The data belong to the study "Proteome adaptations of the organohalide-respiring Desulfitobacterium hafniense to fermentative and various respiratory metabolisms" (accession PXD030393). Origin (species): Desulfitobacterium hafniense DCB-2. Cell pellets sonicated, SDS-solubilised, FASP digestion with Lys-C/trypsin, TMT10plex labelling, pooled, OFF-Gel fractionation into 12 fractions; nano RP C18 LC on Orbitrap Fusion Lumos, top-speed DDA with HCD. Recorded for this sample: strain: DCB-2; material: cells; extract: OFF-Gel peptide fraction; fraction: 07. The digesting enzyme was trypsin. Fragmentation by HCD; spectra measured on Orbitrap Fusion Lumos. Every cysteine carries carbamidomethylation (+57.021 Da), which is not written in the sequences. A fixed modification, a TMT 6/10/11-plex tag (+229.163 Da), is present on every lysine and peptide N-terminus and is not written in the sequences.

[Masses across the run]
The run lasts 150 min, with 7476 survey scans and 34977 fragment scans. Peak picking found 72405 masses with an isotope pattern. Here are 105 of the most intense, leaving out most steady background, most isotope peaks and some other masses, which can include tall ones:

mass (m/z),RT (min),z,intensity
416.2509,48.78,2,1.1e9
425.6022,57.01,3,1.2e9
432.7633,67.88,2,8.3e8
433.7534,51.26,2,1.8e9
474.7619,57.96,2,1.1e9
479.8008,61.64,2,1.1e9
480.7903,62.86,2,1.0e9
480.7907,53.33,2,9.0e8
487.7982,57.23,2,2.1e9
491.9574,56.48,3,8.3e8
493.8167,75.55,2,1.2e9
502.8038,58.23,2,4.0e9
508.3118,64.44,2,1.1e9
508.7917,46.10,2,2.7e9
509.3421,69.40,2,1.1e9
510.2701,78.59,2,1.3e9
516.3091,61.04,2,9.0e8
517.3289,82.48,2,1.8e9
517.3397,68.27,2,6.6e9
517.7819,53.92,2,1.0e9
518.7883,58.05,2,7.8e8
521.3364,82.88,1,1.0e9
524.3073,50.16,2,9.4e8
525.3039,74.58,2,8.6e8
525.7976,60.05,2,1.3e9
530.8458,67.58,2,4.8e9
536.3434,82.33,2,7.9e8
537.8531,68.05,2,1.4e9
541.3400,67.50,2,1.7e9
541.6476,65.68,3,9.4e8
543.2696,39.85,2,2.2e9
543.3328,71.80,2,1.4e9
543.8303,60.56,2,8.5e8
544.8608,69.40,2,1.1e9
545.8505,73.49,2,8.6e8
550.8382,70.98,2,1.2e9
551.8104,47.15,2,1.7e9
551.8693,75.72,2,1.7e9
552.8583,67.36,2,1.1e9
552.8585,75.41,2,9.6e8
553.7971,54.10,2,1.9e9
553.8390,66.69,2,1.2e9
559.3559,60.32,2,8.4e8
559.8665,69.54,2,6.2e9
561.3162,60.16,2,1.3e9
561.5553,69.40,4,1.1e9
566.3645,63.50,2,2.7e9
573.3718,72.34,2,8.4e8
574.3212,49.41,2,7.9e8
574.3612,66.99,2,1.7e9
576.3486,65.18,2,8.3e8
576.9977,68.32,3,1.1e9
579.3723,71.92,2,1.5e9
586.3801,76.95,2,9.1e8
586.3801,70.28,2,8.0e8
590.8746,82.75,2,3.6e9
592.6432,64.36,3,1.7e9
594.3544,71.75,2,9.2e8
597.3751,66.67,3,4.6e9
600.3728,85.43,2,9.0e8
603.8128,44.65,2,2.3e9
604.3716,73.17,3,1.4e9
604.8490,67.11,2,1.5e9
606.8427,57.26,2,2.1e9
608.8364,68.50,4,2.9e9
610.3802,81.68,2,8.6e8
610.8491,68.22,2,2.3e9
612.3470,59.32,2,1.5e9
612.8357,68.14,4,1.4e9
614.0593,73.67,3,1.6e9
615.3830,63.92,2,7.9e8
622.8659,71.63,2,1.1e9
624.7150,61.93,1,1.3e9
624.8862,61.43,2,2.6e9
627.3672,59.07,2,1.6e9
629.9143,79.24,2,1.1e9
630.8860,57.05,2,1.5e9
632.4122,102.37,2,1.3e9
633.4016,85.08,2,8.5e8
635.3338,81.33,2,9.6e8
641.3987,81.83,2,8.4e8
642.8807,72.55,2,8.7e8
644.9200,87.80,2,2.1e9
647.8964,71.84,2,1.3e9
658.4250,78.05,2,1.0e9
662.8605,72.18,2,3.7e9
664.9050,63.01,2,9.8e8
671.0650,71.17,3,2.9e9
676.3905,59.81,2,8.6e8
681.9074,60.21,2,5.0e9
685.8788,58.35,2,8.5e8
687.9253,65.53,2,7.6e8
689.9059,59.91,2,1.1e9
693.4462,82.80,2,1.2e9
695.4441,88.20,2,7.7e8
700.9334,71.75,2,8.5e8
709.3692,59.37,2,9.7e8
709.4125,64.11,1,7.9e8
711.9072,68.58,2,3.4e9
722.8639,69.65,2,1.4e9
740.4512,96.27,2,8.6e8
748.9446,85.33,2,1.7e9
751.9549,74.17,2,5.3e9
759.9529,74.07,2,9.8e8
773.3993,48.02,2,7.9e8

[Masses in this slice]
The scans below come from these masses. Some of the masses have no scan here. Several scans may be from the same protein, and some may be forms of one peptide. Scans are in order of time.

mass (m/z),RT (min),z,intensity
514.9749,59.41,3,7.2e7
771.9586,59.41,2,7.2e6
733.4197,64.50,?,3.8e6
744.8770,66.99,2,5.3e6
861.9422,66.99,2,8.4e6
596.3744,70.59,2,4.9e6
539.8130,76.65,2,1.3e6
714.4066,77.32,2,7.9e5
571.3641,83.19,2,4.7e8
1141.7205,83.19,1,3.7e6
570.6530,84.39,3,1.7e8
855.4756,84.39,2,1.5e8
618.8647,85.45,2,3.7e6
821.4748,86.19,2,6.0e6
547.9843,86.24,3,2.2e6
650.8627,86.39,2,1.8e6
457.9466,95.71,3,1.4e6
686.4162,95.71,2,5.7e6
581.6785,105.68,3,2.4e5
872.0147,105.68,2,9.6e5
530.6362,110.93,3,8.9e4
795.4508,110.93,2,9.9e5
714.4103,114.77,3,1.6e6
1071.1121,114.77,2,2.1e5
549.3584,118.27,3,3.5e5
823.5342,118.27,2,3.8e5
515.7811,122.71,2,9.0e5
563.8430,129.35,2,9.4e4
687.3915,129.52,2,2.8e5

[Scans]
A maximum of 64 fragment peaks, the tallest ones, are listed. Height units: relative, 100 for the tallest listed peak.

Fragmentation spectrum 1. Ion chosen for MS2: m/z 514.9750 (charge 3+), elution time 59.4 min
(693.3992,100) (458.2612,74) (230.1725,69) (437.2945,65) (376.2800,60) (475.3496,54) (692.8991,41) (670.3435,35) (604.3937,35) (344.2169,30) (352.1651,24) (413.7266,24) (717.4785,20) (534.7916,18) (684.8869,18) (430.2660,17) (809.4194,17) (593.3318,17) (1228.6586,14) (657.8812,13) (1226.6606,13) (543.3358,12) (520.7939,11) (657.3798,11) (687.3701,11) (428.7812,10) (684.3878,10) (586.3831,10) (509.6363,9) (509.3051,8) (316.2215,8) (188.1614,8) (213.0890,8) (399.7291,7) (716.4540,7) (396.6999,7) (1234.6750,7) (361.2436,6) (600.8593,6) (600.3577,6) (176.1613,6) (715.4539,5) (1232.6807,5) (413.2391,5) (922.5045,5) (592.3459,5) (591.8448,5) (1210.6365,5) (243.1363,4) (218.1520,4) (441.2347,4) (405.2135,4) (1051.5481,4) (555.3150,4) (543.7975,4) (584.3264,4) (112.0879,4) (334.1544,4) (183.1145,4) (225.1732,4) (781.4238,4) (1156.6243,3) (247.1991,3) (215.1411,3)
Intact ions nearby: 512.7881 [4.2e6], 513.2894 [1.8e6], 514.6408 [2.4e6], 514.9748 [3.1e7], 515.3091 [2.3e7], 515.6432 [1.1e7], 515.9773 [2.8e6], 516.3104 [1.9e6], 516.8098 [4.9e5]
Annotated peaks:
- R-NH3 immonium, 112.0879
- internal-PD, 213.0890
- internal-LE-CO, 215.1411
- cleaved tag, 230.1725
- internal-LE, 243.1363
- a1, 316.2215
- b1, 344.2169
- y1, 376.2800
- b5-NH3^2, 405.2135
- b5^2, 413.7266
- y5-NH3^2, 428.7812
- a2, 430.2660
- y5^2, 437.2945
- b2-NH3, 441.2347
- b2, 458.2612
- y2, 475.3496
- precursor-NH3^3, 509.3051
- precursor-NH3^3 13C, 509.6363
- b7^2, 534.7916
- y7^2, 543.3358
- b3, 555.3150
- b8^2, 584.3264
- y3-H2O, 586.3831
- y8-NH3^2, 591.8448
- y8-NH3^2 13C, 592.3459
- y8^2, 600.3577
- y8^2 13C, 600.8593
- y3, 604.3937
- b4, 670.3435
- y4, 717.4785
- b5-NH3, 809.4194
- b6-NH3, 922.5045
- b7-NH3, 1051.5481
Best match: NNPDRLEVK
Estimated confidence: almost certain

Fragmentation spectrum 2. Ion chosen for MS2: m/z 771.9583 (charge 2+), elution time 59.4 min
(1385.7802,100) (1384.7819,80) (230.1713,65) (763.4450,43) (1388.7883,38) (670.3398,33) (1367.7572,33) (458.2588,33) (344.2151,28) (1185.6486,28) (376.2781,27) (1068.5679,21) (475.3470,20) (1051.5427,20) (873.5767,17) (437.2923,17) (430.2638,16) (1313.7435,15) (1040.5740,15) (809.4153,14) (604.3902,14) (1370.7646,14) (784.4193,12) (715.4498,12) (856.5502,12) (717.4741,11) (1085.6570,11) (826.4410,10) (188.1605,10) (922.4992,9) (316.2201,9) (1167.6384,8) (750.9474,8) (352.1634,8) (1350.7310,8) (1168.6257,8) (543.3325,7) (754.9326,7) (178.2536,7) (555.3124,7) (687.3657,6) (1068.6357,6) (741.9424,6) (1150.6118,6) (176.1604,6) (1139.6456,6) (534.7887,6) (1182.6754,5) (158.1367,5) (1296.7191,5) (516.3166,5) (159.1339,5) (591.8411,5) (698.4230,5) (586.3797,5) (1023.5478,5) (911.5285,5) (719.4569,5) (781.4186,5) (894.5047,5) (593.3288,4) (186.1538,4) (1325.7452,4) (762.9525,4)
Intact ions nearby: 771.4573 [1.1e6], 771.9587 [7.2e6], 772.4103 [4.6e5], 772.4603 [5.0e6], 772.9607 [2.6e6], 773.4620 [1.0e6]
Same neutral mass as scan 1, in a different charge state and at about the same time. Shared peaks include scan 1's b4, b7^2, y1, y2, y3, y4, y5^2 and y7^2.
Annotated peaks:
- cleaved tag, 230.1713
- a1, 316.2201
- b1, 344.2151
- y1, 376.2781
- a2, 430.2638
- y5^2, 437.2923
- b2, 458.2588
- y2, 475.3470
- b7^2, 534.7887
- y7^2, 543.3325
- b3, 555.3124
- y3-H2O, 586.3797
- y8-NH3^2, 591.8411
- y3, 604.3902
- b4, 670.3398
- y4, 717.4741
- precursor-H2O^2, 762.9525
- precursor-NH3^2, 763.4450
- b5-NH3, 809.4153
- b5, 826.4410
- y5-NH3, 856.5502
- y5, 873.5767
- b6-NH3, 922.4992
- a7, 1040.5740
- b7-NH3, 1051.5427
- b7, 1068.5679
- y7-NH3, 1068.6357
- y7, 1085.6570
- a8, 1139.6456
- b8-NH3, 1150.6118
- b8, 1167.6384
- y8-NH3, 1182.6754
Best match: NNPDRLEVK
Estimated confidence: almost certain

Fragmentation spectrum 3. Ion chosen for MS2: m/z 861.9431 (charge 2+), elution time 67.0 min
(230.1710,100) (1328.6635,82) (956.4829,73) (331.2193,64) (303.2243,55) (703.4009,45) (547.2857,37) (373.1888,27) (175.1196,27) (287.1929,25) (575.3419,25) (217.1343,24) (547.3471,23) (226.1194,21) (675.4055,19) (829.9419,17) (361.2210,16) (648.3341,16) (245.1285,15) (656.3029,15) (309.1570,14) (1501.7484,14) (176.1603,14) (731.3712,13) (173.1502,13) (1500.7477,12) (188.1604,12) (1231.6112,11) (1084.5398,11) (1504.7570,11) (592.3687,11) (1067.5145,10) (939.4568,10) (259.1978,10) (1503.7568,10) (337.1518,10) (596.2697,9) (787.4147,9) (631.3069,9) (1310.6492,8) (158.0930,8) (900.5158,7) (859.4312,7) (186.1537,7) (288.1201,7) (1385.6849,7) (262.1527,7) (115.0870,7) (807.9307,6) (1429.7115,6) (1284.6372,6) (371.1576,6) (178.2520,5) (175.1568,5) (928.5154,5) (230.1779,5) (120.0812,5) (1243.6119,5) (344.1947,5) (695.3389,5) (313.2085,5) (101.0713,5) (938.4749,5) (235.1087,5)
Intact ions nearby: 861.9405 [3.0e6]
Annotated peaks:
- Q immonium, 101.0713
- F immonium, 120.0812
- y1-NH3, 158.0930
- y1, 175.1196
- cleaved tag, 230.1710
- y2-NH3, 245.1285
- y2, 262.1527
- internal-TGE, 288.1201
- a1, 303.2243
- b1, 331.2193
- y3-NH3, 344.1947
- y3, 361.2210
- internal-PFQ, 373.1888
- y5, 547.2857
- a3, 547.3471
- b3, 575.3419
- y6-NH3, 631.3069
- y6, 648.3341
- a4, 675.4055
- b4, 703.4009
- y7-CH4SO, 731.3712
- precursor-CH4SO^2, 829.9419
- y8-CH4SO, 859.4312
- a6, 900.5158
- b6, 928.5154
- y9-CH4SO, 956.4829
- y10-CH4SO, 1084.5398
- y11-CH4SO, 1231.6112
- y12-CH4SO, 1328.6635
Best match: TPFQPQM[Oxidation]TGEVSR
Estimated confidence: almost certain

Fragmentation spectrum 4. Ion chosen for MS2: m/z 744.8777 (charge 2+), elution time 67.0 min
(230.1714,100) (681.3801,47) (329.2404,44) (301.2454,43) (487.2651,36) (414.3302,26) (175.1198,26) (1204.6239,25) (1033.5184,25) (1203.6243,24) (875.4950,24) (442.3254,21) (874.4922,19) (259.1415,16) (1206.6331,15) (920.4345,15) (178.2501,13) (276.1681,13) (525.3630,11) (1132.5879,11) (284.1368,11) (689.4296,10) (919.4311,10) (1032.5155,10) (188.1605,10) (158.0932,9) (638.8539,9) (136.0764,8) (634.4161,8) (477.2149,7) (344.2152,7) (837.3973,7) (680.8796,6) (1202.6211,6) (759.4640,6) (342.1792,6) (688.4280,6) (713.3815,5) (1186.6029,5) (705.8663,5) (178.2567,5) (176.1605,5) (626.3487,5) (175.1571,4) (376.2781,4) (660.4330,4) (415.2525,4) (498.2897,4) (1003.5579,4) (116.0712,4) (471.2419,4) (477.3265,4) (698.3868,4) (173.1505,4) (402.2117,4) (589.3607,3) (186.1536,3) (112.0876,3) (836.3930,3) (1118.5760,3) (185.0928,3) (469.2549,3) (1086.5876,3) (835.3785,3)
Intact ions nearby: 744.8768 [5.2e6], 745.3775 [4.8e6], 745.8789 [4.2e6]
Annotated peaks:
- R-NH3 immonium, 112.0876
- Y immonium, 136.0764
- y1-NH3, 158.0932
- y1, 175.1198
- cleaved tag, 230.1714
- y2-NH3, 259.1415
- y2, 276.1681
- a1, 301.2454
- b1, 329.2404
- a2, 414.3302
- b2, 442.3254
- y4-CH4SO, 487.2651
- b3-CH4SO, 525.3630
- b3, 589.3607
- b4-CH4SO, 688.4280
- b5-CH4SO, 759.4640
- y7-CH4SO, 836.3930
- b6-CH4SO, 874.4922
Best match: VIM[Oxidation]YADQM[Oxidation]TR
Estimated confidence: almost certain

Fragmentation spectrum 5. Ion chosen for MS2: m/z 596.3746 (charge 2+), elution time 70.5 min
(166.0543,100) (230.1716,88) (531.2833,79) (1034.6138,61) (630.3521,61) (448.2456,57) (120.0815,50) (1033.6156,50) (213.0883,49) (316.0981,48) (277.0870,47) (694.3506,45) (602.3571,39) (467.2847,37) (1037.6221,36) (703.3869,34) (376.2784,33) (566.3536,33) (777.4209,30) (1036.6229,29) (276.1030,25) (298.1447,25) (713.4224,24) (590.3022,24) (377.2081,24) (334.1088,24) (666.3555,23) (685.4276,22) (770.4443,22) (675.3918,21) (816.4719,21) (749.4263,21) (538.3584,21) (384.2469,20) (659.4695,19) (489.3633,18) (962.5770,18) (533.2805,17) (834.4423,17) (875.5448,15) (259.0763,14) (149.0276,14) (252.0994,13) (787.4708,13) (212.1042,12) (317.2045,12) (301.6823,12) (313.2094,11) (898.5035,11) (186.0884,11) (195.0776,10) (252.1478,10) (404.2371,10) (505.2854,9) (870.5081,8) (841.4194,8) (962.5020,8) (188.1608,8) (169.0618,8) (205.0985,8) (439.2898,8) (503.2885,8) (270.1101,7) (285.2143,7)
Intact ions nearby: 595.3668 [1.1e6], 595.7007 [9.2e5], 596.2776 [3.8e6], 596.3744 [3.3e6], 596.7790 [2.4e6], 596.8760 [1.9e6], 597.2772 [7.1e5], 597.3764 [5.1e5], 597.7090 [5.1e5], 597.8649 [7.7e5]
Annotated peaks:
- cleaved tag, 230.1716
- b1, 317.2045
- y1, 376.2784
- b2, 404.2371
- y2, 489.3633
- b4, 590.3022
- a5, 675.3918
- b5, 703.3869
- b6, 816.4719
- y6, 875.5448
Best match: SSDAILK
Estimated confidence: about even

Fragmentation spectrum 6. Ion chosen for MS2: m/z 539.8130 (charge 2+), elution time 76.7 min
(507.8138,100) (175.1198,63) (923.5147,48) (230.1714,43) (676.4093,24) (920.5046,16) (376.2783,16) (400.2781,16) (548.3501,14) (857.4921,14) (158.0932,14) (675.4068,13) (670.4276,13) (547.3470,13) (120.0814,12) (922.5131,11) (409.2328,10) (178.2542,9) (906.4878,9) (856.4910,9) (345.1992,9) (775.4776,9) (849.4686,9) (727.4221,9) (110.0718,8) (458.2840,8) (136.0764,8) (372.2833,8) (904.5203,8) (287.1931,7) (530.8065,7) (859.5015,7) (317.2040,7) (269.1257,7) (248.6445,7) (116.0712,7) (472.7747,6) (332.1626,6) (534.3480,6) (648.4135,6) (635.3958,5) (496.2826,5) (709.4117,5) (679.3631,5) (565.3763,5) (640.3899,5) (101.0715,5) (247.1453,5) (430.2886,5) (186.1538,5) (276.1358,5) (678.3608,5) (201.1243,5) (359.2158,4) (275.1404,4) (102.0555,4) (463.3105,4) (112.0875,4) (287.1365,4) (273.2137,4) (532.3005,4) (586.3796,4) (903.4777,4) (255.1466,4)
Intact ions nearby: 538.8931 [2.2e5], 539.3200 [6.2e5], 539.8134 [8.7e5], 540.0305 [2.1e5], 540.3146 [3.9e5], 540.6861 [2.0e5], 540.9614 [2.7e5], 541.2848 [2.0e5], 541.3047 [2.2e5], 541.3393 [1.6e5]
Annotated peaks: -
Best match: no reliable match

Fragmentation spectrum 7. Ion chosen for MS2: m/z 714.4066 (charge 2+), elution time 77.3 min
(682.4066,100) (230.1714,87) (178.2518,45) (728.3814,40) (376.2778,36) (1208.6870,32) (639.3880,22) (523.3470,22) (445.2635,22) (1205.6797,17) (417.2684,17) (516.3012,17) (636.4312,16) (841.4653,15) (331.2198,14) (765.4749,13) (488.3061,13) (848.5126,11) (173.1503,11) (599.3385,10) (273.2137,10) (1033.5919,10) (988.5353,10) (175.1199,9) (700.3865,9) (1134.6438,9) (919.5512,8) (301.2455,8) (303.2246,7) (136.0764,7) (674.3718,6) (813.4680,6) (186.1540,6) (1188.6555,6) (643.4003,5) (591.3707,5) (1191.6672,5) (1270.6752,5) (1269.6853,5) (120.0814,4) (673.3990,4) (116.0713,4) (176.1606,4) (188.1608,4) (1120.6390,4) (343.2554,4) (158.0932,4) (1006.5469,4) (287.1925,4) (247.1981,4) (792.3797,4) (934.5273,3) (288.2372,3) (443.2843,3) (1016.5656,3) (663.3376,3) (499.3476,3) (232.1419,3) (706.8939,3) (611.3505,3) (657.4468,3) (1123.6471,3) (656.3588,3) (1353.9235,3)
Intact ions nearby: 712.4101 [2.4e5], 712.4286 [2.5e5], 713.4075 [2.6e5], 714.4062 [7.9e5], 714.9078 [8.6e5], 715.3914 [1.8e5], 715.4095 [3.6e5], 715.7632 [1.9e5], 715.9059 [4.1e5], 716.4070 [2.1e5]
Annotated peaks:
- F immonium, 120.0814
- cleaved tag, 230.1714
- a1, 303.2246
- b1, 331.2198
- y1, 376.2778
- a2, 417.2684
- b2, 445.2635
- a3, 488.3061
- b3, 516.3012
- y2, 523.3470
- b4-CH4SO, 599.3385
- y3, 636.4312
- b4, 663.3376
- precursor-CH4SO^2, 682.4066
- b5-CH4SO, 728.3814
- y4, 765.4749
- b5, 792.3797
- b6-CH4SO, 841.4653
- y5-CH4SO, 848.5126
- y6-CH4SO, 919.5512
- b7-CH4SO, 988.5353
- y7-CH4SO, 1033.5919
Best match: TNAM[Oxidation]EIFK
Estimated confidence: almost certain

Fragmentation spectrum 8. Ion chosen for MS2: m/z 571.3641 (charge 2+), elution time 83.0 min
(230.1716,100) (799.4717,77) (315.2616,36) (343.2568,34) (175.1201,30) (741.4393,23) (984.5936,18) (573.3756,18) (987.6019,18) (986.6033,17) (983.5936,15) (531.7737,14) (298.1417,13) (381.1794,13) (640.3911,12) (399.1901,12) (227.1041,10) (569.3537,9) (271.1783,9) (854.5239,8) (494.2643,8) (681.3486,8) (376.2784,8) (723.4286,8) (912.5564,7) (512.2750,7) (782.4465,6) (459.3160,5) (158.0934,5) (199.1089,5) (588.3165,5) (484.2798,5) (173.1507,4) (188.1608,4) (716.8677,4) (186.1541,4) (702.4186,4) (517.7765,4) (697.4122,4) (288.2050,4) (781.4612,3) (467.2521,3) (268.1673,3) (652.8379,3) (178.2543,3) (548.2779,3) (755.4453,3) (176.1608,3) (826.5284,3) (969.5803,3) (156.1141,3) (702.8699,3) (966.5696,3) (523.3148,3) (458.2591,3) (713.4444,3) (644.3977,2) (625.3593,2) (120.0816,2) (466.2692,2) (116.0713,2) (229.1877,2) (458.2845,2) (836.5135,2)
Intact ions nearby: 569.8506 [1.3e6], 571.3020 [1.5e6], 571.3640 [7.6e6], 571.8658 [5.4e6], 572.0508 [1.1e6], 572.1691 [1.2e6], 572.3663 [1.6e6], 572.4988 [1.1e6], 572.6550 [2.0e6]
Annotated peaks:
- y1-NH3, 158.0934
- y1, 175.1201
- internal-PE-CO, 199.1089
- internal-PE, 227.1041
- cleaved tag, 230.1716
- y2-NH3, 271.1783
- y2, 288.2050
- internal-PEA, 298.1417
- a1, 315.2616
- b1, 343.2568
- internal-PEAT, 399.1901
- internal-PEATI, 512.2750
- b3, 569.3537
- y5, 573.3756
- internal-PEATII, 625.3593
- b4, 640.3911
- y6, 702.4186
- a5, 713.4444
- b5-H2O, 723.4286
- b5, 741.4393
- y7-H2O, 781.4612
- y7-NH3, 782.4465
- y7, 799.4717
- a6, 826.5284
- b6-H2O, 836.5135
- b6, 854.5239
Best match: IPEATIIR
Estimated confidence: almost certain

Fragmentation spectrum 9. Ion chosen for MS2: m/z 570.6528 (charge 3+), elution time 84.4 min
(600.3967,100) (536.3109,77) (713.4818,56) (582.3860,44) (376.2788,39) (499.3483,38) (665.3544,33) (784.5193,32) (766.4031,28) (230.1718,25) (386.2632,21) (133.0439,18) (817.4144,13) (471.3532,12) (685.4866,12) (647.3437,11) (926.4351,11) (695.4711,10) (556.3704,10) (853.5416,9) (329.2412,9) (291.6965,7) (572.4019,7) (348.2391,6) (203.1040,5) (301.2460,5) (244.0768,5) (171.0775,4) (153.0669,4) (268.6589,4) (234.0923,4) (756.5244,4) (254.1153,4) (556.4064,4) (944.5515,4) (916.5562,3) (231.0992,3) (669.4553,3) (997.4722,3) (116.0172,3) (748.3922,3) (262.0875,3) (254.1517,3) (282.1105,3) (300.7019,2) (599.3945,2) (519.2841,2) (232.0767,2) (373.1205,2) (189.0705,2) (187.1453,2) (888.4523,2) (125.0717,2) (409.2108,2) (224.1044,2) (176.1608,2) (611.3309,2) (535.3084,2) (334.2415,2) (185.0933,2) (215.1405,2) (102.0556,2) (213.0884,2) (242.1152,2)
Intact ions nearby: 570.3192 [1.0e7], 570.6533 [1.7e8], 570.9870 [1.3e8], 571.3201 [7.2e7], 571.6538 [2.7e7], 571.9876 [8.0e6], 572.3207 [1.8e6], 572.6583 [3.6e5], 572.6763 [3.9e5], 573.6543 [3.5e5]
Annotated peaks:
- E immonium, 102.0556
- C(cam) immonium, 133.0439
- internal-IT-CO, 187.1453
- internal-TE-CO, 203.1040
- internal-TE-H2O, 213.0884
- internal-IT, 215.1405
- cleaved tag, 230.1718
- internal-TE, 231.0992
- internal-AC, 232.0767
- internal-CT-CO, 234.0923
- internal-CT-H2O, 244.0768
- internal-CT, 262.0875
- y2^2, 268.6589
- a1, 301.2460
- b1, 329.2412
- y1, 376.2788
- b2, 386.2632
- a3, 471.3532
- b3, 499.3483
- y2-NH3, 519.2841
- y2, 536.3109
- a4, 572.4019
- b4-H2O, 582.3860
- b4, 600.3967
- y3-H2O, 647.3437
- y3, 665.3544
- a5, 685.4866
- b5-H2O, 695.4711
- b5, 713.4818
- y4-H2O, 748.3922
- a6, 756.5244
- y4, 766.4031
- b6, 784.5193
- a7, 916.5562
- y5, 926.4351
- b7, 944.5515
- y6, 997.4722
Best match: VGITLACTECK
Estimated confidence: almost certain

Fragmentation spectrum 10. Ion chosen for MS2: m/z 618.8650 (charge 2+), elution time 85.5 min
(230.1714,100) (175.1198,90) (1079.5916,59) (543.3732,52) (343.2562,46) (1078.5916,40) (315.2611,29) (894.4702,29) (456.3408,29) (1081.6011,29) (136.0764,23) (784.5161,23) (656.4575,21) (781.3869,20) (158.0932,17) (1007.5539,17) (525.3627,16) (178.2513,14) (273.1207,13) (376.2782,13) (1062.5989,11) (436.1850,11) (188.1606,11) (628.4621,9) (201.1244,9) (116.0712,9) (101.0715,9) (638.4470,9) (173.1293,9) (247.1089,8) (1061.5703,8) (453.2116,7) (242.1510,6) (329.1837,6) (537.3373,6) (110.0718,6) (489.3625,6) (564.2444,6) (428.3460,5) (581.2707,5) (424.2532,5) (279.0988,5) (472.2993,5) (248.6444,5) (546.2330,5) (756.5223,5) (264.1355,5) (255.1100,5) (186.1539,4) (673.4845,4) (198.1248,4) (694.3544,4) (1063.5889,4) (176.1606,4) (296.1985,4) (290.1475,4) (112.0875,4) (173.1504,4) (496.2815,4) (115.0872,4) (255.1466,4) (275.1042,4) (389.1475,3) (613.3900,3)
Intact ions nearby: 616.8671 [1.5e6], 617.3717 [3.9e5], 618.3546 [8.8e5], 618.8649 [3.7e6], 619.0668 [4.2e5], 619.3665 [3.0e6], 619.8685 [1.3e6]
Annotated peaks:
- Q immonium, 101.0715
- R-NH3 immonium, 112.0875
- Y immonium, 136.0764
- y1-NH3, 158.0932
- internal-IS-CO, 173.1293
- y1, 175.1198
- internal-IS, 201.1244
- cleaved tag, 230.1714
- internal-IQ, 242.1510
- y2-NH3, 273.1207
- internal-YD, 279.0988
- y2, 290.1475
- a1, 315.2611
- internal-SIQ, 329.1837
- b1, 343.2562
- a2, 428.3460
- y3-NH3, 436.1850
- y3, 453.2116
- b2, 456.3408
- b3-H2O, 525.3627
- b3, 543.3732
- y4-NH3, 564.2444
- y4, 581.2707
- a4, 628.4621
- b4-H2O, 638.4470
- b4, 656.4575
- y5, 694.3544
- a5, 756.5223
- y6, 781.3869
- b5, 784.5161
- y7, 894.4702
- b7, 1062.5989
Best match: LISIQYDR
Estimated confidence: almost certain

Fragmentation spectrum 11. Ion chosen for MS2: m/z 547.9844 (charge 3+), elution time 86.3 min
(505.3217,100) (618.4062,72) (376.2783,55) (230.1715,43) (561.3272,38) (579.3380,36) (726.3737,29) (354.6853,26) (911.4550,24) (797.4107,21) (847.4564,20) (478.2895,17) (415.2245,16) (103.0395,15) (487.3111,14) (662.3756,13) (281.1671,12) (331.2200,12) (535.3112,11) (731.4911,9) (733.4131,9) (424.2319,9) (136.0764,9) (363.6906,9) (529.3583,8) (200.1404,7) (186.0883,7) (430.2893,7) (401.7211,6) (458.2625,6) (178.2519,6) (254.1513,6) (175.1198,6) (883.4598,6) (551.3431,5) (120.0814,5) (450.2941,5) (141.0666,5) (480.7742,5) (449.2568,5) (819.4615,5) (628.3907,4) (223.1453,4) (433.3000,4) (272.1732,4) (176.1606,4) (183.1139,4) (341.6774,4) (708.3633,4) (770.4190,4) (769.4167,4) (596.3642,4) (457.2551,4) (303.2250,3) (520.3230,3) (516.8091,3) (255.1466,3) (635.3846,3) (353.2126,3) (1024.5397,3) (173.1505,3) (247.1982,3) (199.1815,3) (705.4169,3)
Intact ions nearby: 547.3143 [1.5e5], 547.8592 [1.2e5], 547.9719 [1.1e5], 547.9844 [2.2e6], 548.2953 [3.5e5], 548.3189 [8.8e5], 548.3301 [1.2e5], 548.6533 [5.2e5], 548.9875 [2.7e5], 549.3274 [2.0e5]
Annotated peaks:
- F immonium, 120.0814
- internal-AN, 186.0883
- cleaved tag, 230.1715
- a1, 303.2250
- b1, 331.2200
- y1, 376.2783
- a2, 450.2941
- b2, 478.2895
- y2-H2O, 487.3111
- y2, 505.3217
- a3, 551.3431
- b3-H2O, 561.3272
- b3, 579.3380
- y3, 618.4062
- b4-CH4SO, 662.3756
- b4-H2O, 708.3633
- b4, 726.3737
- y4, 731.4911
- b5-CH4SO, 733.4131
- a5, 769.4167
- a5 13C, 770.4190
- b5, 797.4107
- b6-CH4SO, 847.4564
- a6, 883.4598
- b6, 911.4550
- b7, 1024.5397
Best match: TFTM[Oxidation]ANIIEK
Estimated confidence: almost certain

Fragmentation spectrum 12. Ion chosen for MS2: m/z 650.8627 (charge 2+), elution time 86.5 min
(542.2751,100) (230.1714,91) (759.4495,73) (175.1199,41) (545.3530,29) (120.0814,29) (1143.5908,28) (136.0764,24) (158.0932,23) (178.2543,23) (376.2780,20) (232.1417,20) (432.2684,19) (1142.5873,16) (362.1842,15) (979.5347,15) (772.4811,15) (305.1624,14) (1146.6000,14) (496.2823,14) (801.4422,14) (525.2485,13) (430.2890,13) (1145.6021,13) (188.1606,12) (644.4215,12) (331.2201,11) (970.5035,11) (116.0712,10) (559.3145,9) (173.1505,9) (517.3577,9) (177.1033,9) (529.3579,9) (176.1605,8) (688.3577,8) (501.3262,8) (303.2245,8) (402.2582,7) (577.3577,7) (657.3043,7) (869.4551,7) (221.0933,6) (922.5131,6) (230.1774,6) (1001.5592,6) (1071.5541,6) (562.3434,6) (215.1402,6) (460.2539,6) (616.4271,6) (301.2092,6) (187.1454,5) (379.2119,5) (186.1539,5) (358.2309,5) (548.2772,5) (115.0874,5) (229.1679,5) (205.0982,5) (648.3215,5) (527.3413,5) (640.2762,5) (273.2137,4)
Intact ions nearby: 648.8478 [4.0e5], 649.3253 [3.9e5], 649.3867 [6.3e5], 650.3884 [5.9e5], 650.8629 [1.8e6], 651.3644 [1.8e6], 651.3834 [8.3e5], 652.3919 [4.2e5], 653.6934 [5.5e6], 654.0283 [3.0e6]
Annotated peaks:
- F immonium, 120.0814
- Y immonium, 136.0764
- y1-NH3, 158.0932
- y1, 175.1199
- internal-GF-CO, 177.1033
- internal-TL-CO, 187.1454
- internal-GF, 205.0982
- internal-TL, 215.1402
- internal-YG, 221.0933
- cleaved tag, 230.1714
- a1, 303.2245
- y2-NH3, 305.1624
- b1, 331.2201
- y3-NH3, 362.1842
- y3, 379.2119
- b2, 432.2684
- a3, 517.3577
- y4-NH3, 525.2485
- b3-H2O, 527.3413
- y4, 542.2751
- b3, 545.3530
- a4, 616.4271
- y5-NH3, 640.2762
- b4, 644.4215
- y5, 657.3043
- b5, 759.4495
- y7, 869.4551
- b6, 922.5131
- y8, 970.5035
- b7, 979.5347
Best match: TTLVDYGFR
Estimated confidence: almost certain

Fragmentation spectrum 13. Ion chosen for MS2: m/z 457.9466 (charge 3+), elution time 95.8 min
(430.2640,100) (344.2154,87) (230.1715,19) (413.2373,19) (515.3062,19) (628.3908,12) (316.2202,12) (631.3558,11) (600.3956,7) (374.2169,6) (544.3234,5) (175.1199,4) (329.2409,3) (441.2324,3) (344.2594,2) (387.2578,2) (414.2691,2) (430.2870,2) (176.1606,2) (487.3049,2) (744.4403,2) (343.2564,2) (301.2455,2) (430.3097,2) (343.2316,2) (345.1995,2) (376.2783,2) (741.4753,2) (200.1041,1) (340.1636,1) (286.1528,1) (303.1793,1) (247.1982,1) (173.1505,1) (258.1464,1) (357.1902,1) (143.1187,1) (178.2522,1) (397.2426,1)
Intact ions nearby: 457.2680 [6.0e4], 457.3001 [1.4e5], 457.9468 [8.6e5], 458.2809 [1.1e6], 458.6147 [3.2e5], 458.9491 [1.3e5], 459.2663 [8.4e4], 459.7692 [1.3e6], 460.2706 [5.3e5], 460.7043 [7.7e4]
Annotated peaks:
- y1, 175.1199
- cleaved tag, 230.1715
- internal-LSG, 258.1464
- y2-NH3, 286.1528
- a1, 301.2455
- y2, 303.1793
- b1, 329.2409
- y3-NH3, 357.1902
- y3, 374.2169
- a2, 430.2870
- y4, 487.3049
- b3, 515.3062
- y5, 544.3234
- a4, 600.3956
- b4, 628.3908
- y6, 631.3558
- b5, 741.4753
- y7, 744.4403
Best match: VEGILSGIAQR
Estimated confidence: almost certain

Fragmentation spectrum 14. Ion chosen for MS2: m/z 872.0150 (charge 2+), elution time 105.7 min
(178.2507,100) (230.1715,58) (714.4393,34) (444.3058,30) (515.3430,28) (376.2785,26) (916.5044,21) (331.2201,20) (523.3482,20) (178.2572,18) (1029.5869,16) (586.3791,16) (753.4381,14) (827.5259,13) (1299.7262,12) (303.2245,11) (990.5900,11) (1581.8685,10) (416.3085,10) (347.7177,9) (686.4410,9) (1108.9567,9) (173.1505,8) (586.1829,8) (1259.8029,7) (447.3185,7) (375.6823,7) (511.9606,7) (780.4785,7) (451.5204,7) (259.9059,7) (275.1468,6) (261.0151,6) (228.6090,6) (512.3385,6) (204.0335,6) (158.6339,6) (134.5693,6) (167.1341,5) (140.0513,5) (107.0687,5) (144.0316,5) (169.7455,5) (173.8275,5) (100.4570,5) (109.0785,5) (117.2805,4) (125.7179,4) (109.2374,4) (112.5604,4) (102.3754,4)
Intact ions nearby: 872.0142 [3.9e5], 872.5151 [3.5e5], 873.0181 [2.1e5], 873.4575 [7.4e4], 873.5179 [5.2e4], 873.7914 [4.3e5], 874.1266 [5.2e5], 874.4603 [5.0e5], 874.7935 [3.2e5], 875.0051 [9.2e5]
Annotated peaks:
- cleaved tag, 230.1715
- a1, 303.2245
- b1, 331.2201
- y1, 376.2785
- a2, 416.3085
- b2, 444.3058
- b3, 515.3430
- y2, 523.3482
- b4, 586.3791
- a5, 686.4410
- b5, 714.4393
- y4, 753.4381
- b6, 827.5259
- y5, 916.5044
- b7, 990.5900
- y6, 1029.5869
- y9, 1299.7262
Best match: TLAAQLYTEFK
Estimated confidence: almost certain

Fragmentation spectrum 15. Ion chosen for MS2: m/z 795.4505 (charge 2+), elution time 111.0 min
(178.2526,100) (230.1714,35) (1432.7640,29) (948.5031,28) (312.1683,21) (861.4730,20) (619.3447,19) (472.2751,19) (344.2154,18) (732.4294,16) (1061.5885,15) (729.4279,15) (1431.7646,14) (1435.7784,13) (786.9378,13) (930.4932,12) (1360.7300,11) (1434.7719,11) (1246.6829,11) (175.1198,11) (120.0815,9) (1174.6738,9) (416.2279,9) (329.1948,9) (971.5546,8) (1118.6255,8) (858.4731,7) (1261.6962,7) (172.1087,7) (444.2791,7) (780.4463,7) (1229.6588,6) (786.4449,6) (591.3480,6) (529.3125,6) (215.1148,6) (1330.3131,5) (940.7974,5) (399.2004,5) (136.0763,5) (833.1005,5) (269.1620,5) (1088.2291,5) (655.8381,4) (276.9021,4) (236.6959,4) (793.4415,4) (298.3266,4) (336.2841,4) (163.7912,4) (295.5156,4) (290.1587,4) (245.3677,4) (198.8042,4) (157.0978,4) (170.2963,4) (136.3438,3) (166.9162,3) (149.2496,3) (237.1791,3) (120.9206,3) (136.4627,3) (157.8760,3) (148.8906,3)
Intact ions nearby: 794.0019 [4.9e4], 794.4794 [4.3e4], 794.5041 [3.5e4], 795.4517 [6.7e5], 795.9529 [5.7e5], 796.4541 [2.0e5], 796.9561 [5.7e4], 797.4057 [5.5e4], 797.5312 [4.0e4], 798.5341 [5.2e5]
Annotated peaks:
- F immonium, 120.0815
- y1, 175.1198
- y2-NH3, 215.1148
- cleaved tag, 230.1714
- y3-NH3, 312.1683
- y3, 329.1948
- b1, 344.2154
- y4-NH3, 399.2004
- y4, 416.2279
- a2, 444.2791
- b2, 472.2751
- y5, 529.3125
- a3, 591.3480
- b3, 619.3447
- y7, 729.4279
- b4, 732.4294
- precursor-H2O^2, 786.4449
- precursor-NH3^2, 786.9378
- y8, 858.4731
- b5, 861.4730
- b6-H2O, 930.4932
- b6, 948.5031
- y9, 971.5546
- b7, 1061.5885
- y10, 1118.6255
- b8, 1174.6738
- y11-NH3, 1229.6588
- y11, 1246.6829
- b9, 1261.6962
Best match: NQFLESLLSPGR
Estimated confidence: almost certain

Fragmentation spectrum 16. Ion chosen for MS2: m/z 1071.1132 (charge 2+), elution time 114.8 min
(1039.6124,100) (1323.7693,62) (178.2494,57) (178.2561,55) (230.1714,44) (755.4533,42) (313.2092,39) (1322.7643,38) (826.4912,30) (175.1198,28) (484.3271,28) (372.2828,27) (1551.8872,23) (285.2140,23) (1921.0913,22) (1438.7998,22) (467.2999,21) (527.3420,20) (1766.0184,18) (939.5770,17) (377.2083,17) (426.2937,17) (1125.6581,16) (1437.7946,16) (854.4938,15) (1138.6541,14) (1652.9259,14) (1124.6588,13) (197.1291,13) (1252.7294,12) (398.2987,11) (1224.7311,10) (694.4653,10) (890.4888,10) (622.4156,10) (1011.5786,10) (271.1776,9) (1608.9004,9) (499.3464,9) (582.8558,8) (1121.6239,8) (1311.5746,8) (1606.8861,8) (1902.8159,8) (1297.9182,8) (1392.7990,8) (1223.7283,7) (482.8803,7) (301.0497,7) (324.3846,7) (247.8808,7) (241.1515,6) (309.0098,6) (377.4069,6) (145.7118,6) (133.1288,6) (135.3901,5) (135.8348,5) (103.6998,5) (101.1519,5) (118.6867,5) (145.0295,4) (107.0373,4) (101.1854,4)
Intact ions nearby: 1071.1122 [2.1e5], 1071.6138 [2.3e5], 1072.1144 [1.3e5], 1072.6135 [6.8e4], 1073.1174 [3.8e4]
Annotated peaks:
- y1, 175.1198
- cleaved tag, 230.1714
- y2-NH3, 271.1776
- b1, 377.2083
- b2-CH4SO, 426.2937
- y4-NH3, 467.2999
- y4, 484.3271
- b3-CH4SO, 527.3420
- y6, 694.4653
- b5-CH4SO, 755.4533
- b6-CH4SO, 826.4912
- y7, 854.4938
- b6, 890.4888
- b7-CH4SO, 939.5770
- y10-NH3, 1121.6239
- b9-CH4SO, 1124.6588
- b9-CH4SO 13C, 1125.6581
- y10, 1138.6541
- b10-CH4SO, 1223.7283
- b10-CH4SO 13C, 1224.7311
- y12, 1322.7643
- y13, 1437.7946
- y13 13C, 1438.7998
Best match: M[Oxidation]ITIDALGQVCPIPVIR
Estimated confidence: almost certain

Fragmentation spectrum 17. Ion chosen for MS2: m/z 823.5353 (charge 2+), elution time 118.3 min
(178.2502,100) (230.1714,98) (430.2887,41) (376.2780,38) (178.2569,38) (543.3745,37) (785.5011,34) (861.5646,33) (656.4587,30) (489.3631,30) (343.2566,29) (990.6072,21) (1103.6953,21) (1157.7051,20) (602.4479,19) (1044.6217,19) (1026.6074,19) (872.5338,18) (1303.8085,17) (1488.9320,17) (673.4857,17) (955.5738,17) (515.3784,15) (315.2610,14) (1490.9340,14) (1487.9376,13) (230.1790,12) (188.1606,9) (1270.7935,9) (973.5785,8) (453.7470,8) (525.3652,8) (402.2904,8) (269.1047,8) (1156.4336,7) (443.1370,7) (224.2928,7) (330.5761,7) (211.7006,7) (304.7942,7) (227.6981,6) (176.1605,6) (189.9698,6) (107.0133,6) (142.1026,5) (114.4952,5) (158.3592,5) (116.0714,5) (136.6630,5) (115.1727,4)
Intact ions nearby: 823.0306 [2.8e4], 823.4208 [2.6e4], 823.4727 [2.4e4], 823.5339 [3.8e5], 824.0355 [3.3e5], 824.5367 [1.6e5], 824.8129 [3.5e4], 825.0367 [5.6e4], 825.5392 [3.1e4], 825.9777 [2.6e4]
Annotated peaks:
- cleaved tag, 230.1714
- a1, 315.2610
- b1, 343.2566
- y1, 376.2780
- a2, 402.2904
- b2, 430.2887
- y2, 489.3631
- a3, 515.3784
- b3-H2O, 525.3652
- b3, 543.3745
- y3, 602.4479
- b4, 656.4587
- y4, 673.4857
- b5, 785.5011
- y6, 861.5646
- b6, 872.5338
- b7-H2O, 955.5738
- b7, 973.5785
- y7, 990.6072
- b8-H2O, 1026.6074
- b8, 1044.6217
- y8, 1103.6953
- b9, 1157.7051
- b10, 1270.7935
- y10, 1303.8085
Best match: LSLLESTALLK
Estimated confidence: almost certain

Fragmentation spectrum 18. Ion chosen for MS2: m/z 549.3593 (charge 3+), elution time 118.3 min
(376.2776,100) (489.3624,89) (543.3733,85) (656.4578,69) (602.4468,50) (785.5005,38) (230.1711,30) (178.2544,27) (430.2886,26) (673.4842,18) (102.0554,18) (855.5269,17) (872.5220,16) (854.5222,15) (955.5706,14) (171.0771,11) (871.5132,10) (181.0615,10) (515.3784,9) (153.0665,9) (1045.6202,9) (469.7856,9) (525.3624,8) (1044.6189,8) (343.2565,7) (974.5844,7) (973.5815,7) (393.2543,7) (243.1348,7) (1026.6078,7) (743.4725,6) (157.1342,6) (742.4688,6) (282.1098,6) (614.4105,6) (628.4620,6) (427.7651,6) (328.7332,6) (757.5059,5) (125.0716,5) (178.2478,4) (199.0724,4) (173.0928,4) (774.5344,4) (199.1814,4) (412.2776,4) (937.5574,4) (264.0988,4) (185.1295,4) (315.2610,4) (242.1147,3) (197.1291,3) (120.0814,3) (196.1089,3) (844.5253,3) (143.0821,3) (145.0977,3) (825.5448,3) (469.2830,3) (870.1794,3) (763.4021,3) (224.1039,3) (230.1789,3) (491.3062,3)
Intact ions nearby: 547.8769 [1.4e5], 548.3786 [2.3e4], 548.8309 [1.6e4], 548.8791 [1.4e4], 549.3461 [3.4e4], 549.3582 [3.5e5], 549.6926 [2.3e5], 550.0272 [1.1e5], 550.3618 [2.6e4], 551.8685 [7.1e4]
Same neutral mass as scan 17, at another charge and at about the same time. Shared peaks include scan 17's b4, b5, b7, b8, y1, y2, y3 and y4.
Annotated peaks:
- E immonium, 102.0554
- internal-TA-CO, 145.0977
- internal-AL-CO, 157.1342
- internal-TA, 173.0928
- internal-AL, 185.1295
- cleaved tag, 230.1711
- internal-LE, 243.1348
- a1, 315.2610
- y4-NH3^2, 328.7332
- b1, 343.2565
- y1, 376.2776
- b2-H2O, 412.2776
- b2, 430.2886
- y2, 489.3624
- a3, 515.3784
- b3-H2O, 525.3624
- b3, 543.3733
- y3, 602.4468
- a4, 628.4620
- b4, 656.4578
- y4, 673.4842
- y5-NH3, 757.5059
- y5, 774.5344
- b5, 785.5005
- b6-H2O, 854.5222
- b7-H2O, 955.5706
- b7, 973.5815
- b7 13C, 974.5844
- b8-H2O, 1026.6078
- b8, 1044.6189
- b8 13C, 1045.6202
Best match: LSLLESTALLK
Estimated confidence: almost certain

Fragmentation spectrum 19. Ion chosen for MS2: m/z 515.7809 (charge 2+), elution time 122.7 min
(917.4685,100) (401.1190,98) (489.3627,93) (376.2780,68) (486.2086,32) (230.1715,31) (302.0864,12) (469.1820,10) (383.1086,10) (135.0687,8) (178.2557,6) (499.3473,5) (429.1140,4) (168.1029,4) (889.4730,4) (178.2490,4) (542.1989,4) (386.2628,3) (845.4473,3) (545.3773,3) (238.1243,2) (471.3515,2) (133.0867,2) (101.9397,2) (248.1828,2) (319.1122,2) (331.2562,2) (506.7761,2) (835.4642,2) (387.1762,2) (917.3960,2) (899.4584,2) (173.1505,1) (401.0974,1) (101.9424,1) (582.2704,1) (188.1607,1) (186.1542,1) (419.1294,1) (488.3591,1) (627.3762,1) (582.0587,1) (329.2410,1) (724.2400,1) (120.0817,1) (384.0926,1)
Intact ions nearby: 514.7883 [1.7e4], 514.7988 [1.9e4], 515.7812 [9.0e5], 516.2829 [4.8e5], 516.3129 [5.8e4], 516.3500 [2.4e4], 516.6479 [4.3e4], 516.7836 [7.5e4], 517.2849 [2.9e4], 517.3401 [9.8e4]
Annotated peaks: -
Best match: unknown

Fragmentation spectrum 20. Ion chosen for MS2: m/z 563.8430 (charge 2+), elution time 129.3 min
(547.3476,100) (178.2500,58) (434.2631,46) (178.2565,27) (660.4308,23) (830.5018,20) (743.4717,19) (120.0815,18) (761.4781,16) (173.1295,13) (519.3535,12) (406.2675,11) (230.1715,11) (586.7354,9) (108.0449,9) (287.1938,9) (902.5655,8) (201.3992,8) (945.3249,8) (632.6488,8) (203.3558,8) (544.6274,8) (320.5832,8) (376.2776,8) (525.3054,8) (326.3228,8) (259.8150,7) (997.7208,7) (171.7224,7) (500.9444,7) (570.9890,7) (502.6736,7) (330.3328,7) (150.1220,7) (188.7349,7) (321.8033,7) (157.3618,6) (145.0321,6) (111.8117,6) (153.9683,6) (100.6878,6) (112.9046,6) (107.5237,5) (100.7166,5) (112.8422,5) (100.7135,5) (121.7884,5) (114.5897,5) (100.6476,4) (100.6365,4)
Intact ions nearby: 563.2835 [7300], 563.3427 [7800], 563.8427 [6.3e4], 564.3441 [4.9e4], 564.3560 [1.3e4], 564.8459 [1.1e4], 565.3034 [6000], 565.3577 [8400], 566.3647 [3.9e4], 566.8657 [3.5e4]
Annotated peaks:
- F immonium, 120.0815
- cleaved tag, 230.1715
- b1, 287.1938
- a2, 406.2675
- b2, 434.2631
- a3, 519.3535
- b3, 547.3476
- b4, 660.4308
- b5-H2O, 743.4717
- b5, 761.4781
- b6-H2O, 830.5018
Best match: GFIITSIF
Estimated confidence: highly likely

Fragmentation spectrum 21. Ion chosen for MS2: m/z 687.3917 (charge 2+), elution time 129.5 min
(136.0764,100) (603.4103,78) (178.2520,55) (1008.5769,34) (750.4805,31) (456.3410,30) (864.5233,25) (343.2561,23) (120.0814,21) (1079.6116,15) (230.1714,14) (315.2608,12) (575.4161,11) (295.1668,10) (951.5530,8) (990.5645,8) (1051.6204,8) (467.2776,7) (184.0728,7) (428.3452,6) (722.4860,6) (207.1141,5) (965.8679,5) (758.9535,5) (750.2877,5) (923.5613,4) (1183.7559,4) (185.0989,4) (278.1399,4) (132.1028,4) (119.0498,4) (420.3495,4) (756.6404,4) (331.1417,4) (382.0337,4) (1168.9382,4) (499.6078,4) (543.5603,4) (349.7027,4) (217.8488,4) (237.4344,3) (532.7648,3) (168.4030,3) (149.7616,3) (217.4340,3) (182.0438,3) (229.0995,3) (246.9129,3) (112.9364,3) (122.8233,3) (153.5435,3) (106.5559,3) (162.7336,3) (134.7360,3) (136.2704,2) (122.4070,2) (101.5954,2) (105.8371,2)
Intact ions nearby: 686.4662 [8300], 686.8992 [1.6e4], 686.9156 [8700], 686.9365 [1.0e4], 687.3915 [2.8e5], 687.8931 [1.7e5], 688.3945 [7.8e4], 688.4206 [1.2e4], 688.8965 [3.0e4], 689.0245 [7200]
Annotated peaks:
- F immonium, 120.0814
- y1, 132.1028
- Y immonium, 136.0764
- cleaved tag, 230.1714
- y2, 295.1668
- a1, 315.2608
- b1, 343.2561
- a2, 428.3452
- b2, 456.3410
- a3, 575.4161
- b3, 603.4103
- a4, 722.4860
- b4, 750.4805
- b5, 864.5233
- a6, 923.5613
- b6, 951.5530
- b7-H2O, 990.5645
- b7, 1008.5769
- a8, 1051.6204
- b8, 1079.6116
Best match: LLFFNSGAYL
Estimated confidence: almost certain

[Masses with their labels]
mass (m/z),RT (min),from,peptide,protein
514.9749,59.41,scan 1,NNPDRLEVK,rpmG
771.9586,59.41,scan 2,NNPDRLEVK,rpmG
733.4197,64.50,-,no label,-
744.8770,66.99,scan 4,VIM[Oxidation]YADQM[Oxidation]TR,uvrB
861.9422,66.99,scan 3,TPFQPQM[Oxidation]TGEVSR,Flagellar protein (B8FTQ5)
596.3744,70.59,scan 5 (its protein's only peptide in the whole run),SSDAILK (only a guess),"Fumarate reductase/succinate dehydrogenase flavoprotein domain protein (B8G209), if the peptide is right (rests on one peptide)"
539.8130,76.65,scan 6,no label,-
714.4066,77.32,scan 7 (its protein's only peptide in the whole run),TNAM[Oxidation]EIFK,2-hydroxyglutaryl-CoA dehydratase D-component (B8FZT7) (rests on one peptide)
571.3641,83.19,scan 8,IPEATIIR,rex
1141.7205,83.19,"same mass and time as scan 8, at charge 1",IPEATIIR,rex
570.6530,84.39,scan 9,VGITLACTECK,rpmG
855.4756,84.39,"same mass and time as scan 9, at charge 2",VGITLACTECK,rpmG
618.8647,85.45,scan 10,LISIQYDR,uvrB
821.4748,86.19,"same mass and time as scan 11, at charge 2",TFTM[Oxidation]ANIIEK,uvrB
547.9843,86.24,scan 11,TFTM[Oxidation]ANIIEK,uvrB
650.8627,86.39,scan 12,TTLVDYGFR,uvrB
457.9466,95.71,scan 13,VEGILSGIAQR,Flagellar protein (B8FTQ5)
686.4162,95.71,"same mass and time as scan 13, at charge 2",VEGILSGIAQR,Flagellar protein (B8FTQ5)
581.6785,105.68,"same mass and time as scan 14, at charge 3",TLAAQLYTEFK,uvrB
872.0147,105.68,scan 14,TLAAQLYTEFK,uvrB
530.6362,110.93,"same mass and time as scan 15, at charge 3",NQFLESLLSPGR,Helicase (B8FR88)
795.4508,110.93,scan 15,NQFLESLLSPGR,Helicase (B8FR88)
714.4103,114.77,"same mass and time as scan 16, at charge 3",M[Oxidation]ITIDALGQVCPIPVIR,SirA family protein (B8FWU1)
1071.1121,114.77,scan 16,M[Oxidation]ITIDALGQVCPIPVIR,SirA family protein (B8FWU1)
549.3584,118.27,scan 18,LSLLESTALLK,Helicase (B8FR88)
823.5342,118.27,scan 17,LSLLESTALLK,Helicase (B8FR88)
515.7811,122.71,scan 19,no label,-
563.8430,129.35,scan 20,GFIITSIF,rex
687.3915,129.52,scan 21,LLFFNSGAYL,SirA family protein (B8FWU1)

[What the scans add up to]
- Scans 1, 2 and 9: 2 peptides of Large ribosomal subunit protein bL33 (rpmG, Q250Q1). These scans cover residues 3-13 and 25-33 of its 49 residues.
- Scans 3 and 13: 2 peptides of Flagellar protein (Dhaf_4139, B8FTQ5). These scans cover residues 12-24 and 129-139 of its 165 residues.
- Scans 4, 10, 11, 12 and 14: 5 peptides of UvrABC system protein B (uvrB, B8FYX8). These scans cover residues 44-53, 66-76, 174-181, 357-365 and 547-556 of its 683 residues.
- Scans 8 and 20: 2 peptides of Redox-sensing transcriptional repressor Rex (rex, B8FVF9). These scans cover residues 6-13 and 108-115 of its 210 residues.
- Scans 15, 17 and 18: 2 peptides of Helicase (Dhaf_1963, B8FR88). These scans cover residues 308-319 and 438-448 of its 748 residues.
- Scans 16 and 21: 2 peptides of SirA family protein (Dhaf_4588, B8FWU1). These scans cover residues 1-17 and 127-136 of its 197 residues.